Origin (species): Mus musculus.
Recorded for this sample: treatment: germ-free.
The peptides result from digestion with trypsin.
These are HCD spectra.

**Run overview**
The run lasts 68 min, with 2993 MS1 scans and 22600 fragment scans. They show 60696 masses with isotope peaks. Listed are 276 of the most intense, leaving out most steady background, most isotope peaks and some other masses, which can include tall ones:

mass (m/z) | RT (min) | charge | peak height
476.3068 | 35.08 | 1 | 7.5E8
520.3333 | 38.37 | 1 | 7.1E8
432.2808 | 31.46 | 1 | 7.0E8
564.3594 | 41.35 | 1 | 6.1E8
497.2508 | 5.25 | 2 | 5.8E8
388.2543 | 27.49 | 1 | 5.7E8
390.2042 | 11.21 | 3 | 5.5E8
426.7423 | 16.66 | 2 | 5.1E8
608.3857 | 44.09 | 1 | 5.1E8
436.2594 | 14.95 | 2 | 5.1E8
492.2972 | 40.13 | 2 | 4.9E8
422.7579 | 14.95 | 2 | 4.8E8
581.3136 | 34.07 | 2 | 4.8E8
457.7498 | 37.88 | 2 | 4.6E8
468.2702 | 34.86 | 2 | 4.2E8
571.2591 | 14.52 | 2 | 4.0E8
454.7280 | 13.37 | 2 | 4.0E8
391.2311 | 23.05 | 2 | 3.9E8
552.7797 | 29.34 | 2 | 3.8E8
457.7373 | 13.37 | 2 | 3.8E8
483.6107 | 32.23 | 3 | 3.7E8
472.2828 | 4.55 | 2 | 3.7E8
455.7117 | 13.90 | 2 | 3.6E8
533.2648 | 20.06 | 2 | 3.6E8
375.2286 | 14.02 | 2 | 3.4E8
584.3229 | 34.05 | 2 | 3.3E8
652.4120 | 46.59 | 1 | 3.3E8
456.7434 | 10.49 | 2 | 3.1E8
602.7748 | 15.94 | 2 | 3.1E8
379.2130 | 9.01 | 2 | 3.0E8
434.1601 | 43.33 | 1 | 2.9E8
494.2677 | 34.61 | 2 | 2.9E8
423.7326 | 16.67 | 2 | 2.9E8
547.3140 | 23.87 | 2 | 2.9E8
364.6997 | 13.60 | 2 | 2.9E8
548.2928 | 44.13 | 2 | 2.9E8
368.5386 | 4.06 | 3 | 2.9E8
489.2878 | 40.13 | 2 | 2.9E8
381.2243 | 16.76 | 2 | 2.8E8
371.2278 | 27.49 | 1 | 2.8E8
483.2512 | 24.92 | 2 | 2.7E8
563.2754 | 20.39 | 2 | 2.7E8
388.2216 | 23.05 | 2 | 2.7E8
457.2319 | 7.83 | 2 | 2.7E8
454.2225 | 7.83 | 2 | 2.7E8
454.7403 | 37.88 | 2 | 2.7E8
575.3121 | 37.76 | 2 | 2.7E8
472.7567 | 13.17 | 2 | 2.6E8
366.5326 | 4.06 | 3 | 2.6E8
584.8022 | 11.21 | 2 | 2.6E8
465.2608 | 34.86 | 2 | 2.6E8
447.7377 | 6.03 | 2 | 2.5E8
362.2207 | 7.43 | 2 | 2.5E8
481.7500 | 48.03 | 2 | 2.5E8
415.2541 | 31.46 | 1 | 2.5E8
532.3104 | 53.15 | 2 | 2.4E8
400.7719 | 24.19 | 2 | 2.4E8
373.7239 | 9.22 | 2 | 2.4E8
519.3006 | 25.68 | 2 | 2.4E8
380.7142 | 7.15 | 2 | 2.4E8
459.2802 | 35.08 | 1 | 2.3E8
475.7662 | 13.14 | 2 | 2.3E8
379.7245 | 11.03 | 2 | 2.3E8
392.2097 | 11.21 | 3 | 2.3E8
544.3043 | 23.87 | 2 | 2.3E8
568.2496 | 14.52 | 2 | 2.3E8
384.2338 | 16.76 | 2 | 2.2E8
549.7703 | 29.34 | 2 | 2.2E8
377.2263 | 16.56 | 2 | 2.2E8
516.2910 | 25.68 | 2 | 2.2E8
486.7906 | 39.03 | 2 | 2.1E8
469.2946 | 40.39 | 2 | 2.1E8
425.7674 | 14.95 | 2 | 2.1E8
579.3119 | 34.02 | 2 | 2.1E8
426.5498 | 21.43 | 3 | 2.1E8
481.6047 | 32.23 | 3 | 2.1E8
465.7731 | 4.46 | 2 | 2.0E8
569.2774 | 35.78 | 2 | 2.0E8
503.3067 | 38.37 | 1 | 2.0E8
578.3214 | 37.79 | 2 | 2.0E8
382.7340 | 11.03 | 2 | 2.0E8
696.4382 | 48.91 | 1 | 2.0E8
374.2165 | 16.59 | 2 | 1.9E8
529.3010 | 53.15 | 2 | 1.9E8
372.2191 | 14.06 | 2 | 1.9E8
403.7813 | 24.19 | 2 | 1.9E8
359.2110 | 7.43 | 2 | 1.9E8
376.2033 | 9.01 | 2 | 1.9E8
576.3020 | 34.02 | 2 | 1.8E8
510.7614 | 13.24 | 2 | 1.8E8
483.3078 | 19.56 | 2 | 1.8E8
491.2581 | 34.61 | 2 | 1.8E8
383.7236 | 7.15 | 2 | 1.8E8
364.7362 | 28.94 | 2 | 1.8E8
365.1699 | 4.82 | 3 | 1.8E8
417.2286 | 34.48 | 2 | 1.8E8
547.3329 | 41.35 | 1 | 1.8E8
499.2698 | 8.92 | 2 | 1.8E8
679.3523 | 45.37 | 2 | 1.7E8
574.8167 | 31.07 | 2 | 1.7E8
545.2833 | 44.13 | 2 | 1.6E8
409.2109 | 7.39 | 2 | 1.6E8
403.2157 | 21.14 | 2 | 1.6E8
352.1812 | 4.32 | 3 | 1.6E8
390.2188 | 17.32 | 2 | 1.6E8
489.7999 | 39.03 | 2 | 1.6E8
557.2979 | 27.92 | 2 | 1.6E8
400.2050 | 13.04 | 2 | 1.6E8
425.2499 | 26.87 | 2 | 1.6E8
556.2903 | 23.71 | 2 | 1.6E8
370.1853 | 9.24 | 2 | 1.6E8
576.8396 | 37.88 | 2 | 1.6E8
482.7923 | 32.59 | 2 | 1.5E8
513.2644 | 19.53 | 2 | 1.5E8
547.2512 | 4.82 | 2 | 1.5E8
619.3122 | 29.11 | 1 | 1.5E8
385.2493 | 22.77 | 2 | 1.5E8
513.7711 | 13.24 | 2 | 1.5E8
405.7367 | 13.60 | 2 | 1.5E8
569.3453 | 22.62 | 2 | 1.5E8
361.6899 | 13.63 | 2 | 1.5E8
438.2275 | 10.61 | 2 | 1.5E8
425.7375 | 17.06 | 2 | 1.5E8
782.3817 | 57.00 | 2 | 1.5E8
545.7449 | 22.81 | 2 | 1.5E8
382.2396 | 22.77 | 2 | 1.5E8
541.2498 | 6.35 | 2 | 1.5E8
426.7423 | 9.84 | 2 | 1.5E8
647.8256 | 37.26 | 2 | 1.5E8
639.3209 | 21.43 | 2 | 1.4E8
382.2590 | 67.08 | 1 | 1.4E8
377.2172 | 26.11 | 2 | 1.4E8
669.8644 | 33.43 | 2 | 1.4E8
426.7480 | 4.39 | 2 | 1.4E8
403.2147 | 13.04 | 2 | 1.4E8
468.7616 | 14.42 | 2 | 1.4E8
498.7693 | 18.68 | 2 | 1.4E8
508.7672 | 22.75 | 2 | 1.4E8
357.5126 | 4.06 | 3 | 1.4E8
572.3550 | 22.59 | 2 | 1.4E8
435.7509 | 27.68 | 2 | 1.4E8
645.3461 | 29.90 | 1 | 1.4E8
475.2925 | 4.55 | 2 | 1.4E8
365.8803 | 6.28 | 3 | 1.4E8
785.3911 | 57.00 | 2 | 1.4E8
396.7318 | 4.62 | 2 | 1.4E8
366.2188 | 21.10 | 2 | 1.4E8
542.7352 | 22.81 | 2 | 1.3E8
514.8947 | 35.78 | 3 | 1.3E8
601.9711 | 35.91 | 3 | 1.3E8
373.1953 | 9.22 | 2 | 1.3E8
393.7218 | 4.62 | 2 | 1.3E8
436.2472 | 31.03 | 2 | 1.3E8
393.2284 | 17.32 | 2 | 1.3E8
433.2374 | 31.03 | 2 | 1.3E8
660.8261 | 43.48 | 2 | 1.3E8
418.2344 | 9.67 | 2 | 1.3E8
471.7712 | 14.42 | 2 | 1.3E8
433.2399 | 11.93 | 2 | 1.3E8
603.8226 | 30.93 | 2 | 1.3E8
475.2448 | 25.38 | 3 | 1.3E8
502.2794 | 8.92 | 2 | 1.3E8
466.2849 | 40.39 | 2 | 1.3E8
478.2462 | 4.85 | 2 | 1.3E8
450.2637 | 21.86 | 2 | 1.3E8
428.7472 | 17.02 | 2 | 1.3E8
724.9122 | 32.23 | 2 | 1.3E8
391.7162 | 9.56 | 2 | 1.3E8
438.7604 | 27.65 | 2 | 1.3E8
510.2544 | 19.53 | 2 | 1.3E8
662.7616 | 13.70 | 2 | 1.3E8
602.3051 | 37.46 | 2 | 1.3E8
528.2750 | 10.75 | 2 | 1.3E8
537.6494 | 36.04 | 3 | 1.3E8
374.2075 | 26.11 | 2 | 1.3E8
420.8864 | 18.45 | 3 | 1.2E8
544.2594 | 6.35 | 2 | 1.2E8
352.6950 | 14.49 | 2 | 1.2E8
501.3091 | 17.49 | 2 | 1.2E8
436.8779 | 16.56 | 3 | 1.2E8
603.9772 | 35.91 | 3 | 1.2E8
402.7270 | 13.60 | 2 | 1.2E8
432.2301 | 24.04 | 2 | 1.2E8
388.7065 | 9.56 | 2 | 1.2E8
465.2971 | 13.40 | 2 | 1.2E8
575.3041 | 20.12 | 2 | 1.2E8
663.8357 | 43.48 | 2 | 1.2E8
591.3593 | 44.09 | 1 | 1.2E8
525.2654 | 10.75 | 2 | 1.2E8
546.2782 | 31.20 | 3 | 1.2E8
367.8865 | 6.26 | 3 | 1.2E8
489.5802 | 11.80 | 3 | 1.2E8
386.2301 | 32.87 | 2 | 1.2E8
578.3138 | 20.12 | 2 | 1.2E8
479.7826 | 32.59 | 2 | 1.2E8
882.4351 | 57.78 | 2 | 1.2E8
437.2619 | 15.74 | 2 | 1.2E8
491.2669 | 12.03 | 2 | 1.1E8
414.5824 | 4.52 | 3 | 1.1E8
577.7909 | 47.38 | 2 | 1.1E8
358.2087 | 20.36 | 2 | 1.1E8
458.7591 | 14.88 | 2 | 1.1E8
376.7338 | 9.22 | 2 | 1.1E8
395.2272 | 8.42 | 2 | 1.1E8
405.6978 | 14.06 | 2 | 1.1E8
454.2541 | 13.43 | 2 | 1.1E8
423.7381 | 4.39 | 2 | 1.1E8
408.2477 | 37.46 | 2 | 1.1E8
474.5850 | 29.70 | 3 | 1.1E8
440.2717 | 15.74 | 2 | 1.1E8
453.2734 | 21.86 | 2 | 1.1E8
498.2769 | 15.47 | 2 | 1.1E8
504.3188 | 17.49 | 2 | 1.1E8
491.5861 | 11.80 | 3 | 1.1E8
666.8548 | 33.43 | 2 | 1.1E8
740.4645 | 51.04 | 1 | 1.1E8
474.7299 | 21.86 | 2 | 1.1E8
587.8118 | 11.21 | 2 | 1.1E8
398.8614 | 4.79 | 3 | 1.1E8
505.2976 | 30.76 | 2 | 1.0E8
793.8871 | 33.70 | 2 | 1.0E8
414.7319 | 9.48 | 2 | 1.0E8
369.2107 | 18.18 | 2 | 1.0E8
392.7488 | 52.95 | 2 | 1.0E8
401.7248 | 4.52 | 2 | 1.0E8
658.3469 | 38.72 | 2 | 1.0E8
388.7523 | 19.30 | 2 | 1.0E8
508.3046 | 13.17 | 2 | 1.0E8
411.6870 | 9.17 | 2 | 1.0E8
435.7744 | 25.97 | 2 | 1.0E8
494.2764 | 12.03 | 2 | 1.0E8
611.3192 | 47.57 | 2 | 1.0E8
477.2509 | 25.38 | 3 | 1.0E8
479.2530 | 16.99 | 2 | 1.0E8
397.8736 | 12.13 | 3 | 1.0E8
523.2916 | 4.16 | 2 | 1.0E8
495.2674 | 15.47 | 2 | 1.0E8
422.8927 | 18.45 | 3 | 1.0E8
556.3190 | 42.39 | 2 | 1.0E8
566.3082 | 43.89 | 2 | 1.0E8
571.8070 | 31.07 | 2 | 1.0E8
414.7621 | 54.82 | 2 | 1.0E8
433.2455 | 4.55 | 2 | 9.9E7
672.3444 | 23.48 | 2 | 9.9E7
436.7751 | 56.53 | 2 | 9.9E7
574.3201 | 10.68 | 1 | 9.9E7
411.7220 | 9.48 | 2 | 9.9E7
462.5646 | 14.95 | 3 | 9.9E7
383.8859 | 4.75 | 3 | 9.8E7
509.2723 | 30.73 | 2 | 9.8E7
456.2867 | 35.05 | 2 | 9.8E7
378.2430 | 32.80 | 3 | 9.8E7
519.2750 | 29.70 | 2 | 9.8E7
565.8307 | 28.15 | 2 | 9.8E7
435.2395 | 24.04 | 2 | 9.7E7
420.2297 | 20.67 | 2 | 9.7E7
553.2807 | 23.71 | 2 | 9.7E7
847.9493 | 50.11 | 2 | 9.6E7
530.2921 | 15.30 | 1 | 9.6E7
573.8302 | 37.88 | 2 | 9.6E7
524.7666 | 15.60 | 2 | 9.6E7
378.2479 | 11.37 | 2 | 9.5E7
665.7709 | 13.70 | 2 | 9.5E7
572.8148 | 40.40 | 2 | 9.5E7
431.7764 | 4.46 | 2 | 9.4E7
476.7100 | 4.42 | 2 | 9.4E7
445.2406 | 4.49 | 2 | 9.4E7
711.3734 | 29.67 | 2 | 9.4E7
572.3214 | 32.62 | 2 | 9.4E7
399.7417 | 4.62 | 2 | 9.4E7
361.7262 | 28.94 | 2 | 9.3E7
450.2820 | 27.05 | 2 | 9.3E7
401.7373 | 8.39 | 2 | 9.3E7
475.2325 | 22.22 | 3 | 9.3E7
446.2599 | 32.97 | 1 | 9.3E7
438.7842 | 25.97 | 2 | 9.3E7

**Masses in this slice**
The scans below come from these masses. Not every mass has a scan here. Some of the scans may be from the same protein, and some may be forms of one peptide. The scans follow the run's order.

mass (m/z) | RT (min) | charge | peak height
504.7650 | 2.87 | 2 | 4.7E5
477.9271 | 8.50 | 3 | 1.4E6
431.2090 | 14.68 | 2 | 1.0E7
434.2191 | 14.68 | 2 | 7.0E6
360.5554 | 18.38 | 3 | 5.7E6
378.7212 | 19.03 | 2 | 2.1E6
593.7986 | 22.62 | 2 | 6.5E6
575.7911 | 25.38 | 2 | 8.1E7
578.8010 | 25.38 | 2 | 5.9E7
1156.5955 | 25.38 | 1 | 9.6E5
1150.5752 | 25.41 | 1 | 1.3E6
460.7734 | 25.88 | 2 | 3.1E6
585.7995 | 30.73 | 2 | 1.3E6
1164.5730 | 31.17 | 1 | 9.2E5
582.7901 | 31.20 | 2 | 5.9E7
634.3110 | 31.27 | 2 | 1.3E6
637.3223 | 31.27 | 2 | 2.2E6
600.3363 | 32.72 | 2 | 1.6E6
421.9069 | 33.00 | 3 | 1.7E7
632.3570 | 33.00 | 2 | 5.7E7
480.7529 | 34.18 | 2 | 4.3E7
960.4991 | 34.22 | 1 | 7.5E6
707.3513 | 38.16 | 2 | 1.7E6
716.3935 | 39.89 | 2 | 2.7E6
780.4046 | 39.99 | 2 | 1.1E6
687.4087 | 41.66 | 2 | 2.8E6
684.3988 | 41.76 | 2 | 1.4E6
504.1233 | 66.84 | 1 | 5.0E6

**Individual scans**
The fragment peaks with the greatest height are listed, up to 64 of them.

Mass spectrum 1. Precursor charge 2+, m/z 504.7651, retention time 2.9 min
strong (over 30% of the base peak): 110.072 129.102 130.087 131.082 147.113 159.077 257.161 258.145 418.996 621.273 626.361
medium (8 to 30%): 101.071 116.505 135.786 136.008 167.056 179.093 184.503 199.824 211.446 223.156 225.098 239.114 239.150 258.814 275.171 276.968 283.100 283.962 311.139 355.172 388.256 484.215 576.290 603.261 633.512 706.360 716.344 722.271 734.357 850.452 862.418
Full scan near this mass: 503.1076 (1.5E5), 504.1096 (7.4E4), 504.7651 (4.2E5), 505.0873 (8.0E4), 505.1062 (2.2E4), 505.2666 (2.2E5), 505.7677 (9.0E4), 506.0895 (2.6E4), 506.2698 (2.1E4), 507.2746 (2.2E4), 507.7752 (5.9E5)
Ranking:
* SASHTHIQK (0.99)
Peak assignments:
101.071 → imm Q
110.072 → imm H
129.102 → y1-H2O+
130.087 → y1-NH3+
131.082 → a2+
147.113 → y1+
159.077 → b2+
225.098 → internal SH
239.114 → internal HT
257.161 → y2-H2O+
258.145 → y2-NH3+
275.171 → y2+
311.139 → b6++
388.256 → y3+
484.215 → b5+
603.261 → b6-H2O+
621.273 → b6+
626.361 → y5+
706.360 → a7+
716.344 → b7-H2O+
734.357 → b7+
850.452 → y7+
862.418 → b8+

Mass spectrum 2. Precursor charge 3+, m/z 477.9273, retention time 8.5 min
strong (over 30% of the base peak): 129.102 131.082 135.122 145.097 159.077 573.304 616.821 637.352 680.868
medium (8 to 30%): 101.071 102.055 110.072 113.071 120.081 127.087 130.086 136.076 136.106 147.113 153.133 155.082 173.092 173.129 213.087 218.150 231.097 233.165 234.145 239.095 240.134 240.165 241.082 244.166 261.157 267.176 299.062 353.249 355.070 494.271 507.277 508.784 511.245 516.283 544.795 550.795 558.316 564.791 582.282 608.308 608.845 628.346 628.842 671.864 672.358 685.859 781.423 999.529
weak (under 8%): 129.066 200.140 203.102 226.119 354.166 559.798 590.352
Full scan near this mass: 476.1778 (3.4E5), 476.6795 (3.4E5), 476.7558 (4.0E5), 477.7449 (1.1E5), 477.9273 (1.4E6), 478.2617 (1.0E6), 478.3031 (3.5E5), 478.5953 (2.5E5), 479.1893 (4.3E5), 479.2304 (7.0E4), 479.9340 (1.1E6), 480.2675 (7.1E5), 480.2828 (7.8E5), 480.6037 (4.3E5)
Ranking:
* ASGTVNIRTRDNK (0.99)
Peak assignments:
129.102 → y1-H2O+
130.086 → y1-NH3+
131.082 → y2++
147.113 → y1+
159.077 → b2+
261.157 → y2+
508.784 → y8++
558.316 → y9++
608.845 → y10++
628.346 → y11-H2O++
628.842 → y11-NH3++
637.352 → y11++
671.864 → y12-H2O++
672.358 → y12-NH3++
680.868 → y12++
999.529 → y8-NH3+

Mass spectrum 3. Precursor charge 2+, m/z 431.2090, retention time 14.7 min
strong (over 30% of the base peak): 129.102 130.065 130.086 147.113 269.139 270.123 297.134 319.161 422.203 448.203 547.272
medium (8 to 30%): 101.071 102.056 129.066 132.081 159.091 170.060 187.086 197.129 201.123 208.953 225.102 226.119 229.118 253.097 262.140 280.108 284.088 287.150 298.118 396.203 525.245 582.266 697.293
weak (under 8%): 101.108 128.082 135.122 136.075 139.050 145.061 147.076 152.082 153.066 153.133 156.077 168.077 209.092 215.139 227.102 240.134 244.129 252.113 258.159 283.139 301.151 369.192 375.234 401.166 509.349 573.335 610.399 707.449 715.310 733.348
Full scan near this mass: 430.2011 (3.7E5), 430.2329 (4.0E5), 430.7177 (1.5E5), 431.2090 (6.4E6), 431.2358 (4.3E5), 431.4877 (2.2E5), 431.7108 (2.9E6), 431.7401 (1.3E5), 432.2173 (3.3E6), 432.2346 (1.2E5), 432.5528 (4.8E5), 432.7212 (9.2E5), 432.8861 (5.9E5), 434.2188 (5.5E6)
Ranking:
* QWVEGDK (0.99)
Peak assignments:
101.071 → a1+
101.108 → imm K
102.056 → imm E
129.102 → y1-H2O+
130.086 → y1-NH3+
147.113 → y1+
159.091 → imm W
201.123 → internal VE-CO
229.118 → internal VE
244.129 → y2-H2O+
262.140 → y2+
287.150 → a2+
297.134 → b2-H2O+
298.118 → b2-NH3+
301.151 → y3-H2O+
319.161 → y3+
396.203 → b3-H2O+
401.166 → internal VEGD
422.203 → precursor-H2O++
448.203 → y4+
525.245 → b4-H2O+
547.272 → y5+
582.266 → b5-H2O+
697.293 → b6-H2O+
715.310 → b6+
733.348 → y6+

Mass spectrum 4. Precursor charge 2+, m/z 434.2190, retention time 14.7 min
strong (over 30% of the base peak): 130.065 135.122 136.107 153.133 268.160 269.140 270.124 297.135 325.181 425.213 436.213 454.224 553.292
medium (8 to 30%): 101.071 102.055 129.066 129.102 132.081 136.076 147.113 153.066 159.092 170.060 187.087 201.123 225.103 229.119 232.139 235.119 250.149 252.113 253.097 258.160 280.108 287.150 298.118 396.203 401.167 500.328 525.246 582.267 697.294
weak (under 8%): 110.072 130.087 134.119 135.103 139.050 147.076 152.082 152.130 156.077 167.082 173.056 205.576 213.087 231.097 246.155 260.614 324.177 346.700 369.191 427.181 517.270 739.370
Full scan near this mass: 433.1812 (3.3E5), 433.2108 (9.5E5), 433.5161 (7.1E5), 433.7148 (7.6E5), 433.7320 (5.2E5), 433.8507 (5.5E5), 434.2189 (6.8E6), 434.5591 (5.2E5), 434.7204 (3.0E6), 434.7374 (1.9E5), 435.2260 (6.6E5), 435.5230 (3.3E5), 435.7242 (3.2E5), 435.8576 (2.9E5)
Compared with scan 3, the neutral mass is about 6.02 Da heavier. Moved by the same mass: scan 3's y1+ to 153.133, y2+ to 268.160, y3+ to 325.181, y4+ to 454.224, y5+ to 553.292.
Ranking:
* QWVEGDK(+6) (0.99)
Peak assignments:
101.071 → a1+
102.055 → imm E
135.122 → y1-H2O+
136.107 → y1-NH3+
153.133 → y1+
159.092 → imm W
173.056 → internal GD
201.123 → internal VE-CO
229.119 → internal VE
250.149 → y2-H2O+
268.160 → y2+
287.150 → a2+
297.135 → b2-H2O+
298.118 → b2-NH3+
325.181 → y3+
396.203 → b3-H2O+
401.167 → internal VEGD
425.213 → precursor-H2O++
436.213 → y4-H2O+
454.224 → y4+
525.246 → b4-H2O+
553.292 → y5+
582.267 → b5-H2O+
697.294 → b6-H2O+
739.370 → y6+

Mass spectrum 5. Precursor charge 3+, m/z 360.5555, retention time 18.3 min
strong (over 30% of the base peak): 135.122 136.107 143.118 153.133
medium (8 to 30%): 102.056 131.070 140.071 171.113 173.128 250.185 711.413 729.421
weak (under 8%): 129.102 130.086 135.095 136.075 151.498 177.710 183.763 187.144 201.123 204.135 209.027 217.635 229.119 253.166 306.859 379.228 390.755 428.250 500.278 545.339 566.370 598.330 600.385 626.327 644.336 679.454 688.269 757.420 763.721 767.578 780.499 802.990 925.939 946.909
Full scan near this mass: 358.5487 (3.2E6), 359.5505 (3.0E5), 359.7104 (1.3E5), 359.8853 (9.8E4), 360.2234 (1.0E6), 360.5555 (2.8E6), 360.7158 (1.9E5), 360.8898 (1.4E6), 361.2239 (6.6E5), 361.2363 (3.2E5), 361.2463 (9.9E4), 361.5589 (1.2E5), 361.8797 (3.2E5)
Ranking: unknown

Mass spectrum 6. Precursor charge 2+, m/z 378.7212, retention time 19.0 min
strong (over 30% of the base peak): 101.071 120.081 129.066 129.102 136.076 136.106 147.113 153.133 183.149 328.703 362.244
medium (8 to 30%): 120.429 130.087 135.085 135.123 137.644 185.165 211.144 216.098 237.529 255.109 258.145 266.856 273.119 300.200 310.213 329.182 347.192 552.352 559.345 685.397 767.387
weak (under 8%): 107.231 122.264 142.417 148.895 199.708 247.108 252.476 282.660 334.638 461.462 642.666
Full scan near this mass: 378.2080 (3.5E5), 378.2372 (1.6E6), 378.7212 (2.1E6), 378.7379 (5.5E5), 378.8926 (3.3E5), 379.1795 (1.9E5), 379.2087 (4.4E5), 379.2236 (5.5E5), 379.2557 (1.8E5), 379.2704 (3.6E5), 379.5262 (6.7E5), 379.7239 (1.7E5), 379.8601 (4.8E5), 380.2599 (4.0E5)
Ranking:
* AGSQLFK(+6) (0.98)
Peak assignments:
101.071 → a2+
120.081 → imm F
129.066 → b2+
135.123 → y1-H2O+
136.106 → y1-NH3+
153.133 → y1+
216.098 → b3+
255.109 → internal GSQ-H2O
273.119 → internal GSQ
300.200 → y2+
329.182 → internal SQL
685.397 → y6+

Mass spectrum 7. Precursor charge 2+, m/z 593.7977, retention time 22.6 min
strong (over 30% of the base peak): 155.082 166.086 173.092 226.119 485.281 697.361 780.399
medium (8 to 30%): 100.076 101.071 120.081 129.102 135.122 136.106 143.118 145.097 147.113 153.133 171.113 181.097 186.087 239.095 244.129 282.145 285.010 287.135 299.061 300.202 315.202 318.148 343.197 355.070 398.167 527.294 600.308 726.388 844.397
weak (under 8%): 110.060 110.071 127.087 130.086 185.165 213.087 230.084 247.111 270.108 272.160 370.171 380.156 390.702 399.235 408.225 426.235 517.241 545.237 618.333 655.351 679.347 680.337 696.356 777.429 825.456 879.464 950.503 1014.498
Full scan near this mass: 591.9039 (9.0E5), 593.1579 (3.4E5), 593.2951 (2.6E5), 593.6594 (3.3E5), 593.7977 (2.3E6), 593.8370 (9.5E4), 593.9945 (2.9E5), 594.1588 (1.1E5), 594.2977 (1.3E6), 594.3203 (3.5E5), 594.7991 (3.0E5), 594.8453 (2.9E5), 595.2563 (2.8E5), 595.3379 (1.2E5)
Ranking:
* ATAVM(ox)PDGQFK(+6) (0.99)
Peak assignments:
101.071 → imm Q
120.081 → imm F
135.122 → y1-H2O+
136.106 → y1-NH3+
143.118 → internal AV-CO
145.097 → a2+
153.133 → y1+
155.082 → b2-H2O+
171.113 → internal AV
173.092 → b2+
186.087 → internal GQ
213.087 → internal PD
226.119 → b3-H2O+
244.129 → b3+
247.111 → internal VM(ox)
270.108 → internal PDG
272.160 → internal TAV
300.202 → y2+
315.202 → a4+
318.148 → internal AVM(ox)
343.197 → b4+
398.167 → internal PDGQ
426.235 → b5-CH4SO+
485.281 → y4+
545.237 → internal PDGQF
600.308 → y5+
679.347 → y6-H2O+
680.337 → y6-NH3+
697.361 → y6+
780.399 → y7-CH4SO+
844.397 → y7+
879.464 → y8-CH4SO+
950.503 → y9-CH4SO+
1014.498 → y9+

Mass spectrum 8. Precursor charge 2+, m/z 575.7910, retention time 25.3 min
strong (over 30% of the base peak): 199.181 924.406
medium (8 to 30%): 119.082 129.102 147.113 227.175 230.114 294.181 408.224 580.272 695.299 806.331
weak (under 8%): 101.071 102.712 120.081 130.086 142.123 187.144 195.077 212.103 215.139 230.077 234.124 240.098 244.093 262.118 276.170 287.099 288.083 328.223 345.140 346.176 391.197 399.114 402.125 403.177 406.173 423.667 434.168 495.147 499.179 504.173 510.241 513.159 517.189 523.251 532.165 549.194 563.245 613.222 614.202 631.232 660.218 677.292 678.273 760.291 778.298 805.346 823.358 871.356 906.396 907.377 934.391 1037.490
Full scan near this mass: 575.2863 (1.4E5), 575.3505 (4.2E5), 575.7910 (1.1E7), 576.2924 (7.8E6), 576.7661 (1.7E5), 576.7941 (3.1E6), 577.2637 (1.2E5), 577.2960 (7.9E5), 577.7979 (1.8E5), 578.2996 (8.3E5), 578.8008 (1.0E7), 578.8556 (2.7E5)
Ranking:
* IITQDGDNFK (0.99)
Peak assignments:
101.071 → imm Q
120.081 → imm F
129.102 → y1-H2O+
130.086 → y1-NH3+
147.113 → y1+
187.144 → internal IT-CO
199.181 → a2+
212.103 → internal TQ-H2O
215.139 → internal IT
227.175 → b2+
230.077 → internal DN
230.114 → internal TQ
234.124 → internal NF-CO
244.093 → internal QD
262.118 → internal NF
276.170 → y2-H2O+
287.099 → internal GDN
288.083 → internal DGD
294.181 → y2+
328.223 → b3+
345.140 → internal TQD
391.197 → y3-NH3+
402.125 → internal DGDN
403.177 → y7-H2O++
408.224 → y3+
434.168 → internal GDNF
510.241 → y9-H2O++
523.251 → y4+
563.245 → y5-NH3+
580.272 → y5+
677.292 → y6-H2O+
678.273 → y6-NH3+
695.299 → y6+
805.346 → y7-H2O+
806.331 → y7-NH3+
823.358 → y7+
906.396 → y8-H2O+
907.377 → y8-NH3+
924.406 → y8+
1037.490 → y9+

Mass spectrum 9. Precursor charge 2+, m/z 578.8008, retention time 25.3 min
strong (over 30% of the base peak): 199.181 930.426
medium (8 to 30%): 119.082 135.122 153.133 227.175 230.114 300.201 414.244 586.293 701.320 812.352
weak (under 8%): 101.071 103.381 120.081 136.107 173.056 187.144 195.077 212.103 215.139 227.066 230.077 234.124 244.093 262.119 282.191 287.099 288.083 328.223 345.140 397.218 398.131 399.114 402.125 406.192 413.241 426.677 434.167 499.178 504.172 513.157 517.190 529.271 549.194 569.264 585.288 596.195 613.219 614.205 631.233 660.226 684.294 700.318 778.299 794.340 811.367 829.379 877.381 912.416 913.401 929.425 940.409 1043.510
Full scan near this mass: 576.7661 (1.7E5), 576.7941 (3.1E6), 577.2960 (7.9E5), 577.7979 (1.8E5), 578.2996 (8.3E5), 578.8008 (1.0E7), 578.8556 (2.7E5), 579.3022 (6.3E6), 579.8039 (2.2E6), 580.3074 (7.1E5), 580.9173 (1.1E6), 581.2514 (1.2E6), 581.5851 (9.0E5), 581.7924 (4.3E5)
Against scan 8, the neutral mass is about 6.02 Da heavier. Shared peaks include scan 8's b2+ and b3+. Shifted by that mass: scan 8's y1+ to 153.133, y2+ to 300.201, y3+ to 414.244, y4+ to 529.271, y5+ to 586.293.
Ranking:
* IITQDGDNFK(+6) (0.99)
Peak assignments:
101.071 → imm Q
120.081 → imm F
135.122 → y1-H2O+
136.107 → y1-NH3+
153.133 → y1+
173.056 → internal DG
187.144 → internal IT-CO
199.181 → a2+
212.103 → internal TQ-H2O
215.139 → internal IT
227.175 → b2+
230.077 → internal DN
230.114 → internal TQ
234.124 → internal NF-CO
244.093 → internal QD
262.119 → internal NF
282.191 → y2-H2O+
287.099 → internal GDN
288.083 → internal DGD
300.201 → y2+
328.223 → b3+
345.140 → internal TQD
397.218 → y3-NH3+
402.125 → internal DGDN
406.192 → y7-H2O++
414.244 → y3+
434.167 → internal GDNF
529.271 → y4+
569.264 → y5-NH3+
586.293 → y5+
684.294 → y6-NH3+
701.320 → y6+
811.367 → y7-H2O+
812.352 → y7-NH3+
829.379 → y7+
912.416 → y8-H2O+
913.401 → y8-NH3+
930.426 → y8+
1043.510 → y9+

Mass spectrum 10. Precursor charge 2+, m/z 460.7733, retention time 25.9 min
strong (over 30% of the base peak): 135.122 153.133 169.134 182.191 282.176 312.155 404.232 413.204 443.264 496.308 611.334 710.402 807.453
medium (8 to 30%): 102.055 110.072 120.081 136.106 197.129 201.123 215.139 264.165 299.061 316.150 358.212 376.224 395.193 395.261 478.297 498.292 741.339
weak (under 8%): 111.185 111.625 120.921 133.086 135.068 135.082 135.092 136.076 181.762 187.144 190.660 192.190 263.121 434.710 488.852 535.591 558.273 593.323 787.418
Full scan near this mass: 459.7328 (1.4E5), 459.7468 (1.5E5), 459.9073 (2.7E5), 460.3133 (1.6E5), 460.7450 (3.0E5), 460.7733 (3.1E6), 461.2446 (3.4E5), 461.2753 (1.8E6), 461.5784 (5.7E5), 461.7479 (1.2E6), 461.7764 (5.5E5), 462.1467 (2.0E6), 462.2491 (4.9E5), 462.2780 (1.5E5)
Ranking:
* IPVDTLEK(+6) (0.99)
Peak assignments:
102.055 → imm E
135.122 → y1-H2O+
136.106 → y1-NH3+
153.133 → y1+
169.134 → internal PV-CO
187.144 → internal TL-CO
197.129 → internal PV
215.139 → internal TL
264.165 → y2-H2O+
282.176 → y2+
312.155 → internal PVD
316.150 → internal VDT
395.261 → y3+
404.232 → y7++
413.204 → internal PVDT
478.297 → y4-H2O+
496.308 → y4+
593.323 → y5-H2O+
611.334 → y5+
710.402 → y6+
807.453 → y7+

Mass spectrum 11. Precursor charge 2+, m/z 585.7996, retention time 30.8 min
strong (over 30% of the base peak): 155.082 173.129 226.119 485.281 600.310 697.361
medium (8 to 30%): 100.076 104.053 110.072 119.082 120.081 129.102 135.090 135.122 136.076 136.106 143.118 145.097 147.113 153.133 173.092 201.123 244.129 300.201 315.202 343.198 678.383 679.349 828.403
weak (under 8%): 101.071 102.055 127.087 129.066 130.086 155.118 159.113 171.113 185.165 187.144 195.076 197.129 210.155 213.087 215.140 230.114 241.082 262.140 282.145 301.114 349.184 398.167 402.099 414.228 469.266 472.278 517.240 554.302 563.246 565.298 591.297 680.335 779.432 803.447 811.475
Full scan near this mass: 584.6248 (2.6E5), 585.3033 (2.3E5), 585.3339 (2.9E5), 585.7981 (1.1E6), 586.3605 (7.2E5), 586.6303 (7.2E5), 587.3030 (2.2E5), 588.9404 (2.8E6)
Relative to scan 7, the neutral mass is about 16.00 Da lighter. Shared peaks include that scan's b2+, b3+, b4+, y1+, y2+, y4+, y5+ and y6+. Shifted by that mass: scan 7's y7+ to 828.403.
Ranking:
* ATAVMPDGQFK(+6) (0.99)
Peak assignments:
101.071 → imm Q
104.053 → imm M
120.081 → imm F
135.122 → y1-H2O+
136.106 → y1-NH3+
143.118 → internal AV-CO
145.097 → a2+
153.133 → y1+
155.082 → b2-H2O+
171.113 → internal AV
173.092 → b2+
213.087 → internal PD
226.119 → b3-H2O+
244.129 → b3+
300.201 → y2+
301.114 → internal DGQ
315.202 → a4+
343.198 → b4+
349.184 → y6++
398.167 → internal PDGQ
485.281 → y4+
600.310 → y5+
679.349 → y6-H2O+
680.335 → y6-NH3+
697.361 → y6+
828.403 → y7+

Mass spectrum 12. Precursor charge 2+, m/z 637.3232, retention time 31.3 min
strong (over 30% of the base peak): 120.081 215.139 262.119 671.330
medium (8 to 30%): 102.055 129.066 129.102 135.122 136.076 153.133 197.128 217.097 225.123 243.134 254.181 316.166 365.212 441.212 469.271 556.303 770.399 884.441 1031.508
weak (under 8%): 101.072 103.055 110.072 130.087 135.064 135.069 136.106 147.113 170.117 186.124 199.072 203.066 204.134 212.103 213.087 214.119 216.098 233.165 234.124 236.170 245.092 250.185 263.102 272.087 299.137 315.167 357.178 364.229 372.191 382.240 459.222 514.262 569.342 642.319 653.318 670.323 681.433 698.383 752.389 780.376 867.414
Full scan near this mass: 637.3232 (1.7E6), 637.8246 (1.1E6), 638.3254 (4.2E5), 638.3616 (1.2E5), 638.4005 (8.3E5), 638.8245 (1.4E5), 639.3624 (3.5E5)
Ranking:
* EIFNVDSSQTK(+6) (0.99)
Peak assignments:
101.072 → imm Q
102.055 → a1+
120.081 → imm F
135.122 → y1-H2O+
136.106 → y1-NH3+
153.133 → y1+
186.124 → internal NV-CO
203.066 → internal DS
214.119 → internal NV
215.139 → a2+
216.098 → internal SQ
225.123 → b2-H2O+
234.124 → internal FN-CO
236.170 → y2-H2O+
243.134 → b2+
254.181 → y2+
262.119 → internal FN
364.229 → y3-H2O+
365.212 → y3-NH3+
372.191 → b3-H2O+
382.240 → y3+
469.271 → y4+
556.303 → y5+
653.318 → y6-H2O+
671.330 → y6+
752.389 → y7-H2O+
770.399 → y7+
867.414 → y8-NH3+
884.441 → y8+
1031.508 → y9+

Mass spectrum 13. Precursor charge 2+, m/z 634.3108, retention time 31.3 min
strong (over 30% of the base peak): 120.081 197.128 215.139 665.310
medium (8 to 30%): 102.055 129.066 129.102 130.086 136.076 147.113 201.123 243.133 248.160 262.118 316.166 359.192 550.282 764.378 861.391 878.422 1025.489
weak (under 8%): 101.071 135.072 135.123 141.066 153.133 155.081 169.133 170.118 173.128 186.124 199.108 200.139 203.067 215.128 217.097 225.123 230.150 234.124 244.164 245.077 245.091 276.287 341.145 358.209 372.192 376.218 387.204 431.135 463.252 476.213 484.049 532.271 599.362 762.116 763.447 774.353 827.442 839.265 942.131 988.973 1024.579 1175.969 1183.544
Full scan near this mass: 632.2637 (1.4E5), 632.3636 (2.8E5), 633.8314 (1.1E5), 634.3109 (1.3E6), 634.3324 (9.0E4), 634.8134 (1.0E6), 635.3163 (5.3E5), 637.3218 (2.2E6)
Relative to scan 12, the neutral mass is about 6.02 Da lighter. The peaks in common include scan 12's b2+. Shifted by that mass: scan 12's y1+ to 147.113, y2+ to 248.160, y3+ to 376.218, y4+ to 463.252, y5+ to 550.282.
Ranking:
* EIFNVDSSQTK (0.99)
Peak assignments:
101.071 → imm Q
102.055 → a1+
120.081 → imm F
129.102 → y1-H2O+
130.086 → y1-NH3+
147.113 → y1+
203.067 → internal DS
215.139 → a2+
225.123 → b2-H2O+
230.150 → y2-H2O+
234.124 → internal FN-CO
243.133 → b2+
248.160 → y2+
262.118 → internal FN
358.209 → y3-H2O+
359.192 → y3-NH3+
372.192 → b3-H2O+
376.218 → y3+
463.252 → y4+
476.213 → internal FNVD
532.271 → y5-H2O+
550.282 → y5+
665.310 → y6+
764.378 → y7+
861.391 → y8-NH3+
878.422 → y8+
1025.489 → y9+

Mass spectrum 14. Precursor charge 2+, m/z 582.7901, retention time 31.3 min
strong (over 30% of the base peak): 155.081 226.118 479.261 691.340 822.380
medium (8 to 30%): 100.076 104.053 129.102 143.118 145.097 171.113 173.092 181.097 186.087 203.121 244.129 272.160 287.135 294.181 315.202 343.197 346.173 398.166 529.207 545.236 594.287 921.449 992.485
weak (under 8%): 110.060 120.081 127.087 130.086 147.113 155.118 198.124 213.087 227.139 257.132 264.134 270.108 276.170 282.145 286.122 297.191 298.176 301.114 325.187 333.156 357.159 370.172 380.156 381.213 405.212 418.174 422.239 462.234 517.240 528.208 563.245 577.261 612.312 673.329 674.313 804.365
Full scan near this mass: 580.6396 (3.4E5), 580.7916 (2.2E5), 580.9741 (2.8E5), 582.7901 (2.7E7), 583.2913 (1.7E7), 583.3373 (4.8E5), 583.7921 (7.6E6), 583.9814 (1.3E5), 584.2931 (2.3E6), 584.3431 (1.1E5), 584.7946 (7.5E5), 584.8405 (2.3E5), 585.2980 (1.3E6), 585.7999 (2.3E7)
Compared with scan 11, this peptide measures about 6.02 Da lighter. The peaks in common include that scan's b2+, b3+ and b4+. Shifted by that mass: that scan's y1+ to 147.113, y2+ to 294.181, y4+ to 479.261, y5+ to 594.287, y6+ to 691.340.
Ranking:
* ATAVMPDGQFK (0.99)
Peak assignments:
104.053 → imm M
120.081 → imm F
129.102 → y1-H2O+
130.086 → y1-NH3+
143.118 → internal AV-CO
145.097 → a2+
147.113 → y1+
155.081 → b2-H2O+
171.113 → internal AV
173.092 → b2+
186.087 → internal GQ
213.087 → internal PD
226.118 → b3-H2O+
244.129 → b3+
270.108 → internal PDG
272.160 → internal TAV
276.170 → y2-H2O+
294.181 → y2+
301.114 → internal DGQ
315.202 → a4+
325.187 → b4-H2O+
333.156 → internal GQF
343.197 → b4+
346.173 → y6++
398.166 → internal PDGQ
405.212 → y3-NH3+
422.239 → y3+
462.234 → y4-NH3+
479.261 → y4+
545.236 → internal PDGQF
577.261 → y5-NH3+
594.287 → y5+
673.329 → y6-H2O+
674.313 → y6-NH3+
691.340 → y6+
804.365 → y7-H2O+
822.380 → y7+
921.449 → y8+
992.485 → y9+

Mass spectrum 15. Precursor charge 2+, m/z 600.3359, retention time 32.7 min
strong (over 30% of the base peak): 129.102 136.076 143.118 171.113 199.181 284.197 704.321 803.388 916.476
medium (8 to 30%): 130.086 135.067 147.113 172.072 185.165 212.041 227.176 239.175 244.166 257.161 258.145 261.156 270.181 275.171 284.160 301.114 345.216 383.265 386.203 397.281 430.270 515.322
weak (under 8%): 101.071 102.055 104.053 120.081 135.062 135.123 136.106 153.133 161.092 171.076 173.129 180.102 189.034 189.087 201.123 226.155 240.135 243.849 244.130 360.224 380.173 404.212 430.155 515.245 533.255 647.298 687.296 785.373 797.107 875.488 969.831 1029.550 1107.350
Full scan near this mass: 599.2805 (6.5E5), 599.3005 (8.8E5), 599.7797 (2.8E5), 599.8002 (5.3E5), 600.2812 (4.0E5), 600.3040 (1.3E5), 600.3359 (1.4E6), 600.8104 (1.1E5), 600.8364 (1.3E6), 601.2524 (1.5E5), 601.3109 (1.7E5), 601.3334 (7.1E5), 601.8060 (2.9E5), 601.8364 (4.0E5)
Ranking:
* GIILVGNEEQK (0.99)
Peak assignments:
101.071 → imm Q
102.055 → imm E
129.102 → y1-H2O+
130.086 → y1-NH3+
143.118 → a2+
147.113 → y1+
171.113 → b2+
172.072 → internal GN
199.181 → internal II-CO
227.176 → internal II
257.161 → y2-H2O+
258.145 → y2-NH3+
270.181 → internal LVG
275.171 → y2+
284.197 → b3+
301.114 → internal GNE
383.265 → internal ILVG
386.203 → y3-H2O+
397.281 → b4+
404.212 → y3+
430.155 → internal GNEE
515.245 → y4-H2O+
533.255 → y4+
647.298 → y5+
687.296 → y6-NH3+
704.321 → y6+
785.373 → y7-H2O+
803.388 → y7+
916.476 → y8+
1029.550 → y9+

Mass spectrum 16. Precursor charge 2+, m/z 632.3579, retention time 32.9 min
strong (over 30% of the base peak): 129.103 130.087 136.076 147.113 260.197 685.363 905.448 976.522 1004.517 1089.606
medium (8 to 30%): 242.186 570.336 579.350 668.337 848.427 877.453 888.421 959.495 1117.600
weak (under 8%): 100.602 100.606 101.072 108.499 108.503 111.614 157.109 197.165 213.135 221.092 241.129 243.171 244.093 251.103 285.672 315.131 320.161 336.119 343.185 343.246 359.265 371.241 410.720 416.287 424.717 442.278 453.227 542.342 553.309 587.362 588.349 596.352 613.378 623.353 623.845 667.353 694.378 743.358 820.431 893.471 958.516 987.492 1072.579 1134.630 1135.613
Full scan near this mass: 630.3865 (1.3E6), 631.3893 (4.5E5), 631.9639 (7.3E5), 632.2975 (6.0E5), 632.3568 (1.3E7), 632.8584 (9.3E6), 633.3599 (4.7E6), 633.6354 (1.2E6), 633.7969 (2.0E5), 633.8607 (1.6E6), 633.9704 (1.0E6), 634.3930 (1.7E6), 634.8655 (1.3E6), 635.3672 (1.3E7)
Ranking:
* RTIAQDYGVLK (0.99)
Peak assignments:
101.072 → imm Q
129.103 → y1-H2O+
130.087 → y1-NH3+
136.076 → imm Y
147.113 → y1+
221.092 → internal YG
241.129 → b2-NH3+
242.186 → y2-H2O+
243.171 → y2-NH3+
244.093 → internal QD
260.197 → y2+
285.672 → b5++
315.131 → internal AQD
320.161 → internal YGV
336.119 → internal DYG
343.185 → b6++
343.246 → a3+
359.265 → y3+
371.241 → b3+
416.287 → y4+
424.717 → b7++
442.278 → b4+
453.227 → b8++
542.342 → a5+
553.309 → b5-NH3+
570.336 → b5+
579.350 → y5+
623.353 → precursor-H2O++
623.845 → precursor-NH3++
667.353 → b6-H2O+
668.337 → b6-NH3+
685.363 → b6+
694.378 → y6+
820.431 → a7+
848.427 → b7+
877.453 → a8+
888.421 → b8-NH3+
893.471 → y8+
905.448 → b8+
976.522 → a9+
987.492 → b9-NH3+
1004.517 → b9+
1089.606 → a10+
1117.600 → b10+

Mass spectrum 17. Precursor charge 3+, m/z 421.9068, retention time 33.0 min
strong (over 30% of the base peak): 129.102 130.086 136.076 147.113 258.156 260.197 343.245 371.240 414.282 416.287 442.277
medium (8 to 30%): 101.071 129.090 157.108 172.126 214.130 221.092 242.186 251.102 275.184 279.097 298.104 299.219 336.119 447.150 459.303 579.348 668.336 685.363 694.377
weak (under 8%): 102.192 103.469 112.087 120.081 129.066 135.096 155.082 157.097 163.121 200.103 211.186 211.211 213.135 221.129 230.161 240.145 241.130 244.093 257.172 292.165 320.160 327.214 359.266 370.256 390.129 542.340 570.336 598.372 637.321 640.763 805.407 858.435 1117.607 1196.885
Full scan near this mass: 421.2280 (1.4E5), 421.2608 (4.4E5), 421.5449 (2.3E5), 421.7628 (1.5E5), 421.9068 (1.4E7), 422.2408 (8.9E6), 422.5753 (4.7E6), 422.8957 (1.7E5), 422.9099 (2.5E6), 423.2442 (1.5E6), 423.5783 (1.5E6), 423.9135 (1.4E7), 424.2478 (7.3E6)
Same neutral mass as scan 16, in a different charge state and at about the same time. Shared peaks include scan 16's b6+, b10+, y1+, y2+, y3+, y4+, y5+ and y6+.
Ranking:
* RTIAQDYGVLK (0.99)
Peak assignments:
101.071 → imm Q
112.087 → imm R-NH3
129.102 → y1-H2O+
130.086 → y1-NH3+
136.076 → imm Y
147.113 → y1+
157.097 → internal GV
200.103 → internal AQ
221.092 → internal YG
230.161 → a2+
240.145 → b2-H2O+
241.130 → b2-NH3+
242.186 → y2-H2O+
244.093 → internal QD
251.102 → internal DY-CO
258.156 → b2+
260.197 → y2+
279.097 → internal DY
320.160 → internal YGV
336.119 → internal DYG
343.245 → a3+
359.266 → y3+
371.240 → b3+
414.282 → a4+
416.287 → y4+
442.277 → b4+
542.340 → a5+
570.336 → b5+
579.348 → y5+
668.336 → b6-NH3+
685.363 → b6+
694.377 → y6+
805.407 → y7-NH3+
1117.607 → b10+

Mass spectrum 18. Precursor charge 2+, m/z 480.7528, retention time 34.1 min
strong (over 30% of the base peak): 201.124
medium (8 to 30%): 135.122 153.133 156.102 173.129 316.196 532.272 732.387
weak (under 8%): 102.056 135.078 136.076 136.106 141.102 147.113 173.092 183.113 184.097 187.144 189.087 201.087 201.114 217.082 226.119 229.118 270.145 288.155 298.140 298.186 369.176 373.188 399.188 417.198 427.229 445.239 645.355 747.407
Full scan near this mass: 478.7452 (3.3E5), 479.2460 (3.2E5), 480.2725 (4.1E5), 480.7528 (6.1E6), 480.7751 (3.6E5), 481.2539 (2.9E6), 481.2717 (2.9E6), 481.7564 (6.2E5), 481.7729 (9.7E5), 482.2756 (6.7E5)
Ranking:
* DISLSEYK(+6) (0.99)
Peak assignments:
102.056 → imm E
135.122 → y1-H2O+
136.076 → imm Y
136.106 → y1-NH3+
153.133 → y1+
189.087 → internal SE-CO
201.124 → a2+
217.082 → internal SE
229.118 → b2+
288.155 → a3+
298.140 → b3-H2O+
298.186 → y2-H2O+
316.196 → y2+
417.198 → internal SLSE
427.229 → y3-H2O+
445.239 → y3+
532.272 → y4+
645.355 → y5+
732.387 → y6+

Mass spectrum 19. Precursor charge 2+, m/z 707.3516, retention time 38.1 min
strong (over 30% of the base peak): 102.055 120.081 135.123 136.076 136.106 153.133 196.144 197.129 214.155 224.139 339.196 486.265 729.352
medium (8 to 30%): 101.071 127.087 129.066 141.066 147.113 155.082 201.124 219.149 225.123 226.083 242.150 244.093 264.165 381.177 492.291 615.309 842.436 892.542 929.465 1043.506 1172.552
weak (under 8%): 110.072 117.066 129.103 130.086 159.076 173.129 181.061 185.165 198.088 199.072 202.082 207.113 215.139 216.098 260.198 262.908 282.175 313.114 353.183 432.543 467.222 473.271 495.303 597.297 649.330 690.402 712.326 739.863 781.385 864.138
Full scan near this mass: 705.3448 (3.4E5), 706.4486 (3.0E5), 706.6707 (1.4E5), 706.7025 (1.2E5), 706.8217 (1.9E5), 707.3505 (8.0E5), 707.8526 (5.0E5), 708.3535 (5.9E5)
Ranking:
* QLENSLNEFGEK(+6) (0.99)
Peak assignments:
101.071 → a1+
102.055 → imm E
120.081 → imm F
135.123 → y1-H2O+
136.106 → y1-NH3+
153.133 → y1+
173.129 → internal SL-CO
201.124 → internal SL
202.082 → internal NS
214.155 → a2+
216.098 → internal EN-CO
224.139 → b2-H2O+
225.123 → b2-NH3+
226.083 → internal EN-H2O
242.150 → b2+
244.093 → internal EN
264.165 → y2-H2O+
282.175 → y2+
339.196 → y3+
353.183 → b3-H2O+
467.222 → b4-H2O+
486.265 → y4+
597.297 → y5-H2O+
615.309 → y5+
712.326 → y6-NH3+
729.352 → y6+
781.385 → b7-H2O+
842.436 → y7+
929.465 → y8+
1043.506 → y9+
1172.552 → y10+

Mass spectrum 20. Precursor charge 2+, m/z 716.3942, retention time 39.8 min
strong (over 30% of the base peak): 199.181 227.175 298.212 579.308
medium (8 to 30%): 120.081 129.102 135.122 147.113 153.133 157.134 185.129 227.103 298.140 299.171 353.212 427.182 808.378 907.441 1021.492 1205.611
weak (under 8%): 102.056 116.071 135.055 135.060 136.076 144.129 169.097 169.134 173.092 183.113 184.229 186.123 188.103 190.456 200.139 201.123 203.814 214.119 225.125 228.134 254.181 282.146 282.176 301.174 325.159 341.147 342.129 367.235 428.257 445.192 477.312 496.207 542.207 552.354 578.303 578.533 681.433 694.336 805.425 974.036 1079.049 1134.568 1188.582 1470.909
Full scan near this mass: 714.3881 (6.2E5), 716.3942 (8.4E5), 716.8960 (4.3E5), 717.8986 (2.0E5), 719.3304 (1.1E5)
Ranking:
* IIAINVNDPEAEK(+6) (0.99)
Peak assignments:
102.056 → imm E
135.122 → y1-H2O+
153.133 → y1+
157.134 → internal IA-CO
185.129 → internal IA
186.123 → internal NV-CO
199.181 → a2+
200.139 → internal IN-CO
214.119 → internal NV
227.103 → internal PE
227.175 → b2+
228.134 → internal IN
282.176 → y2+
298.140 → internal PEA
298.212 → b3+
299.171 → internal AIN
342.129 → internal DPE
353.212 → y3+
427.182 → internal PEAE
579.308 → y5+
694.336 → y6+
808.378 → y7+
907.441 → y8+
1021.492 → y9+
1134.568 → y10+
1188.582 → y11-NH3+
1205.611 → y11+

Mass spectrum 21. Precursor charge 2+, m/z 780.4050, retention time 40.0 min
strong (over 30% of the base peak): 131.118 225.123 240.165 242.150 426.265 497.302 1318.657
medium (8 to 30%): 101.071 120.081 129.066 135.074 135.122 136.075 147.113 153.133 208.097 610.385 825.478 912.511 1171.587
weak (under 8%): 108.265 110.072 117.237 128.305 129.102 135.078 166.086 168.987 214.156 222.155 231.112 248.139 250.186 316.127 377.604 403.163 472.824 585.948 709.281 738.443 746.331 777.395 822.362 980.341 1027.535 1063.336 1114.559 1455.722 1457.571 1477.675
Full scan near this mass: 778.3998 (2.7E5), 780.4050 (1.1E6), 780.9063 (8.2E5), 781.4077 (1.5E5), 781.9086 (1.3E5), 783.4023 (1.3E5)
Ranking:
* IQFGSDSSQLASVSK(+6) (0.99)
Peak assignments:
101.071 → imm Q
120.081 → imm F
135.122 → y1-H2O+
153.133 → y1+
214.156 → a2+
222.155 → y2-H2O+
225.123 → b2-NH3+
240.165 → y2+
242.150 → b2+
426.265 → y4+
497.302 → y5+
610.385 → y6+
738.443 → y7+
822.362 → b8+
825.478 → y8+
912.511 → y9+
1027.535 → y10+
1114.559 → y11+
1171.587 → y12+
1318.657 → y13+

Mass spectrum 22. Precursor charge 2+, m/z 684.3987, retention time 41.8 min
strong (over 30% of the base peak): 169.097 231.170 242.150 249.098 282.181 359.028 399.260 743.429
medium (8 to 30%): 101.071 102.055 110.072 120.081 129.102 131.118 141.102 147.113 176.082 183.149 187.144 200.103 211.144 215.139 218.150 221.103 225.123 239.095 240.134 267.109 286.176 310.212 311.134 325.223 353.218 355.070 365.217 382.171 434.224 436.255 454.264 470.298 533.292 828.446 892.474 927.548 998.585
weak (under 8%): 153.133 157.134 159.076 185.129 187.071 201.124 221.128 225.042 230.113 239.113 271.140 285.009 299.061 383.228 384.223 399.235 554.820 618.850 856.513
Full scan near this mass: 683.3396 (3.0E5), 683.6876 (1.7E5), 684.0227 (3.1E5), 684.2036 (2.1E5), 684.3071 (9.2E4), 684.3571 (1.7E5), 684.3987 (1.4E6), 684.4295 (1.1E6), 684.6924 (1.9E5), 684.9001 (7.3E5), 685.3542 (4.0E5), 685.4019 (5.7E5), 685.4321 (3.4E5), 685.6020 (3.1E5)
Ranking:
* LQQAALPIVSEAK (0.99)
Peak assignments:
101.071 → imm Q
102.055 → imm E
129.102 → y1-H2O+
147.113 → y1+
201.124 → y2-NH3+
218.150 → y2+
225.123 → b2-NH3+
242.150 → b2+
434.224 → y4+
533.292 → y5+
554.820 → y11-H2O++
618.850 → y12-H2O++
743.429 → y7+
856.513 → y8+
927.548 → y9+
998.585 → y10+

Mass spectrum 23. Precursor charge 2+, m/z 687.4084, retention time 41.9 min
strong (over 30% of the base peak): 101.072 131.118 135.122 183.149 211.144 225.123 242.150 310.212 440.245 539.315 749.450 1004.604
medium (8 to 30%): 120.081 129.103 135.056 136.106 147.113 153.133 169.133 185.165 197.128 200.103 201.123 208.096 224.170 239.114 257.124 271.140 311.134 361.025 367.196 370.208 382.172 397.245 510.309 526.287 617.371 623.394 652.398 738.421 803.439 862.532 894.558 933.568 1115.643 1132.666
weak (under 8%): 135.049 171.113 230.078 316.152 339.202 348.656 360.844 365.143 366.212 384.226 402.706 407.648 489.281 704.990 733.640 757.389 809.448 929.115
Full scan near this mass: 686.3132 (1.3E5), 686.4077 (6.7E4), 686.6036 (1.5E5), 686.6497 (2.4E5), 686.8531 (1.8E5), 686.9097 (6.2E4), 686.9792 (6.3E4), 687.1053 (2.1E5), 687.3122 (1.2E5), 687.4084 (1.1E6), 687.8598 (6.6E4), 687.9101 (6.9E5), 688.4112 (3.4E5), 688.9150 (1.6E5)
Against scan 22, the neutral mass is about 6.02 Da heavier. Recurring here: scan 22's b2+. Moved by the same mass: scan 22's y1+ to 153.133, y2+ to 224.170, y4+ to 440.245, y5+ to 539.315, y7+ to 749.450.
Ranking:
* LQQAALPIVSEAK(+6) (0.99)
Peak assignments:
101.072 → imm Q
135.122 → y1-H2O+
136.106 → y1-NH3+
153.133 → y1+
183.149 → internal LP-CO
200.103 → internal QA
211.144 → internal LP
224.170 → y2+
225.123 → b2-NH3+
242.150 → b2+
257.124 → internal QQ
271.140 → internal QAA
310.212 → internal PIV
316.152 → internal VSE
370.208 → b3+
384.226 → internal QAAL
397.245 → internal PIVS
440.245 → y4+
526.287 → internal PIVSE
539.315 → y5+
652.398 → y6+
749.450 → y7+
862.532 → y8+
933.568 → y9+
1004.604 → y10+
1115.643 → y11-NH3+
1132.666 → y11+

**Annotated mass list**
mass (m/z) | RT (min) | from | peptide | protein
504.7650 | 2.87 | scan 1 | SASHTHIQK | Myo7b
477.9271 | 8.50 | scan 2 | ASGTVNIRTRDNK | Tars1
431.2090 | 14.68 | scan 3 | QWVEGDK | Rbp2
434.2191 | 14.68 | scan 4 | QWVEGDK(+6) | Rbp2
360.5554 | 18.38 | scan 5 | unlabelled | -
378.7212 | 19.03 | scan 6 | AGSQLFK(+6) | Myo7b
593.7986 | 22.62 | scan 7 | ATAVM(ox)PDGQFK(+6) | Prdx1
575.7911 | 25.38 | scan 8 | IITQDGDNFK | Rbp2
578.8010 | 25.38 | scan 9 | IITQDGDNFK(+6) | Rbp2
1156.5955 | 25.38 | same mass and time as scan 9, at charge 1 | IITQDGDNFK(+6) | Rbp2
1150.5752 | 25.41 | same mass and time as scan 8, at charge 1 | IITQDGDNFK | Rbp2
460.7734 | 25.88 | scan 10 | IPVDTLEK(+6) | Acad9
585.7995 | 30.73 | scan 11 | ATAVMPDGQFK(+6) | Prdx1
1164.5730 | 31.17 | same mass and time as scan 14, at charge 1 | ATAVMPDGQFK | Prdx1
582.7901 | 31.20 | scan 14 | ATAVMPDGQFK | Prdx1
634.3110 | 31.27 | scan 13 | EIFNVDSSQTK | Myo7b
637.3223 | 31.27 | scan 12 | EIFNVDSSQTK(+6) | Myo7b
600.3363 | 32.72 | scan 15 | GIILVGNEEQK | Acad9
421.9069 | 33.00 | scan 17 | RTIAQDYGVLK | Prdx1
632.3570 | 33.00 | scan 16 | RTIAQDYGVLK | Prdx1
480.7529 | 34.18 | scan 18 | DISLSEYK(+6) | Prdx1
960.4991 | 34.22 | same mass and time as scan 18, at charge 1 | DISLSEYK(+6) | Prdx1
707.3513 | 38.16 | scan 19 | QLENSLNEFGEK(+6) | Tars1
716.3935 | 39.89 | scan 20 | IIAINVNDPEAEK(+6) | Ppa2
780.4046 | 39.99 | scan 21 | IQFGSDSSQLASVSK(+6) | Myo7b
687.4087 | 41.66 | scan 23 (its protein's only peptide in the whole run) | LQQAALPIVSEAK(+6) | Ctrb1 (rests on one peptide)
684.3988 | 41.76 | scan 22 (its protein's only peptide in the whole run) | LQQAALPIVSEAK | Ctrb1 (rests on one peptide)
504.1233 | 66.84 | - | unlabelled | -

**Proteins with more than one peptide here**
- Scans 1, 6, 12, 13 and 21: 4 peptides of Unconventional myosin-VIIb (Myo7b, Q99MZ6). These scans cover residues 591-601, 612-618, 984-992 and 1938-1952 of its 2113 residues.
- Scans 2 and 19: 2 peptides of Threonine--tRNA ligase 1, cytoplasmic (Tars1, Q9D0R2). These scans cover residues 517-528 and 681-693 of its 722 residues.
- Scans 3, 4, 8 and 9: 2 peptides of Retinol-binding protein 2 (Rbp2, Q08652). These scans cover residues 42-51 and 109-115 of its 134 residues.
- Scans 7, 11, 14, 16, 17 and 18: 3 peptides of Peroxiredoxin-1 (Prdx1, P35700). These scans cover residues 17-35 and 110-120 of its 199 residues.
- Scans 10 and 15: 2 peptides of Complex I assembly factor ACAD9, mitochondrial (Acad9, Q8JZN5). These scans cover residues 97-104 and 156-166 of its 625 residues.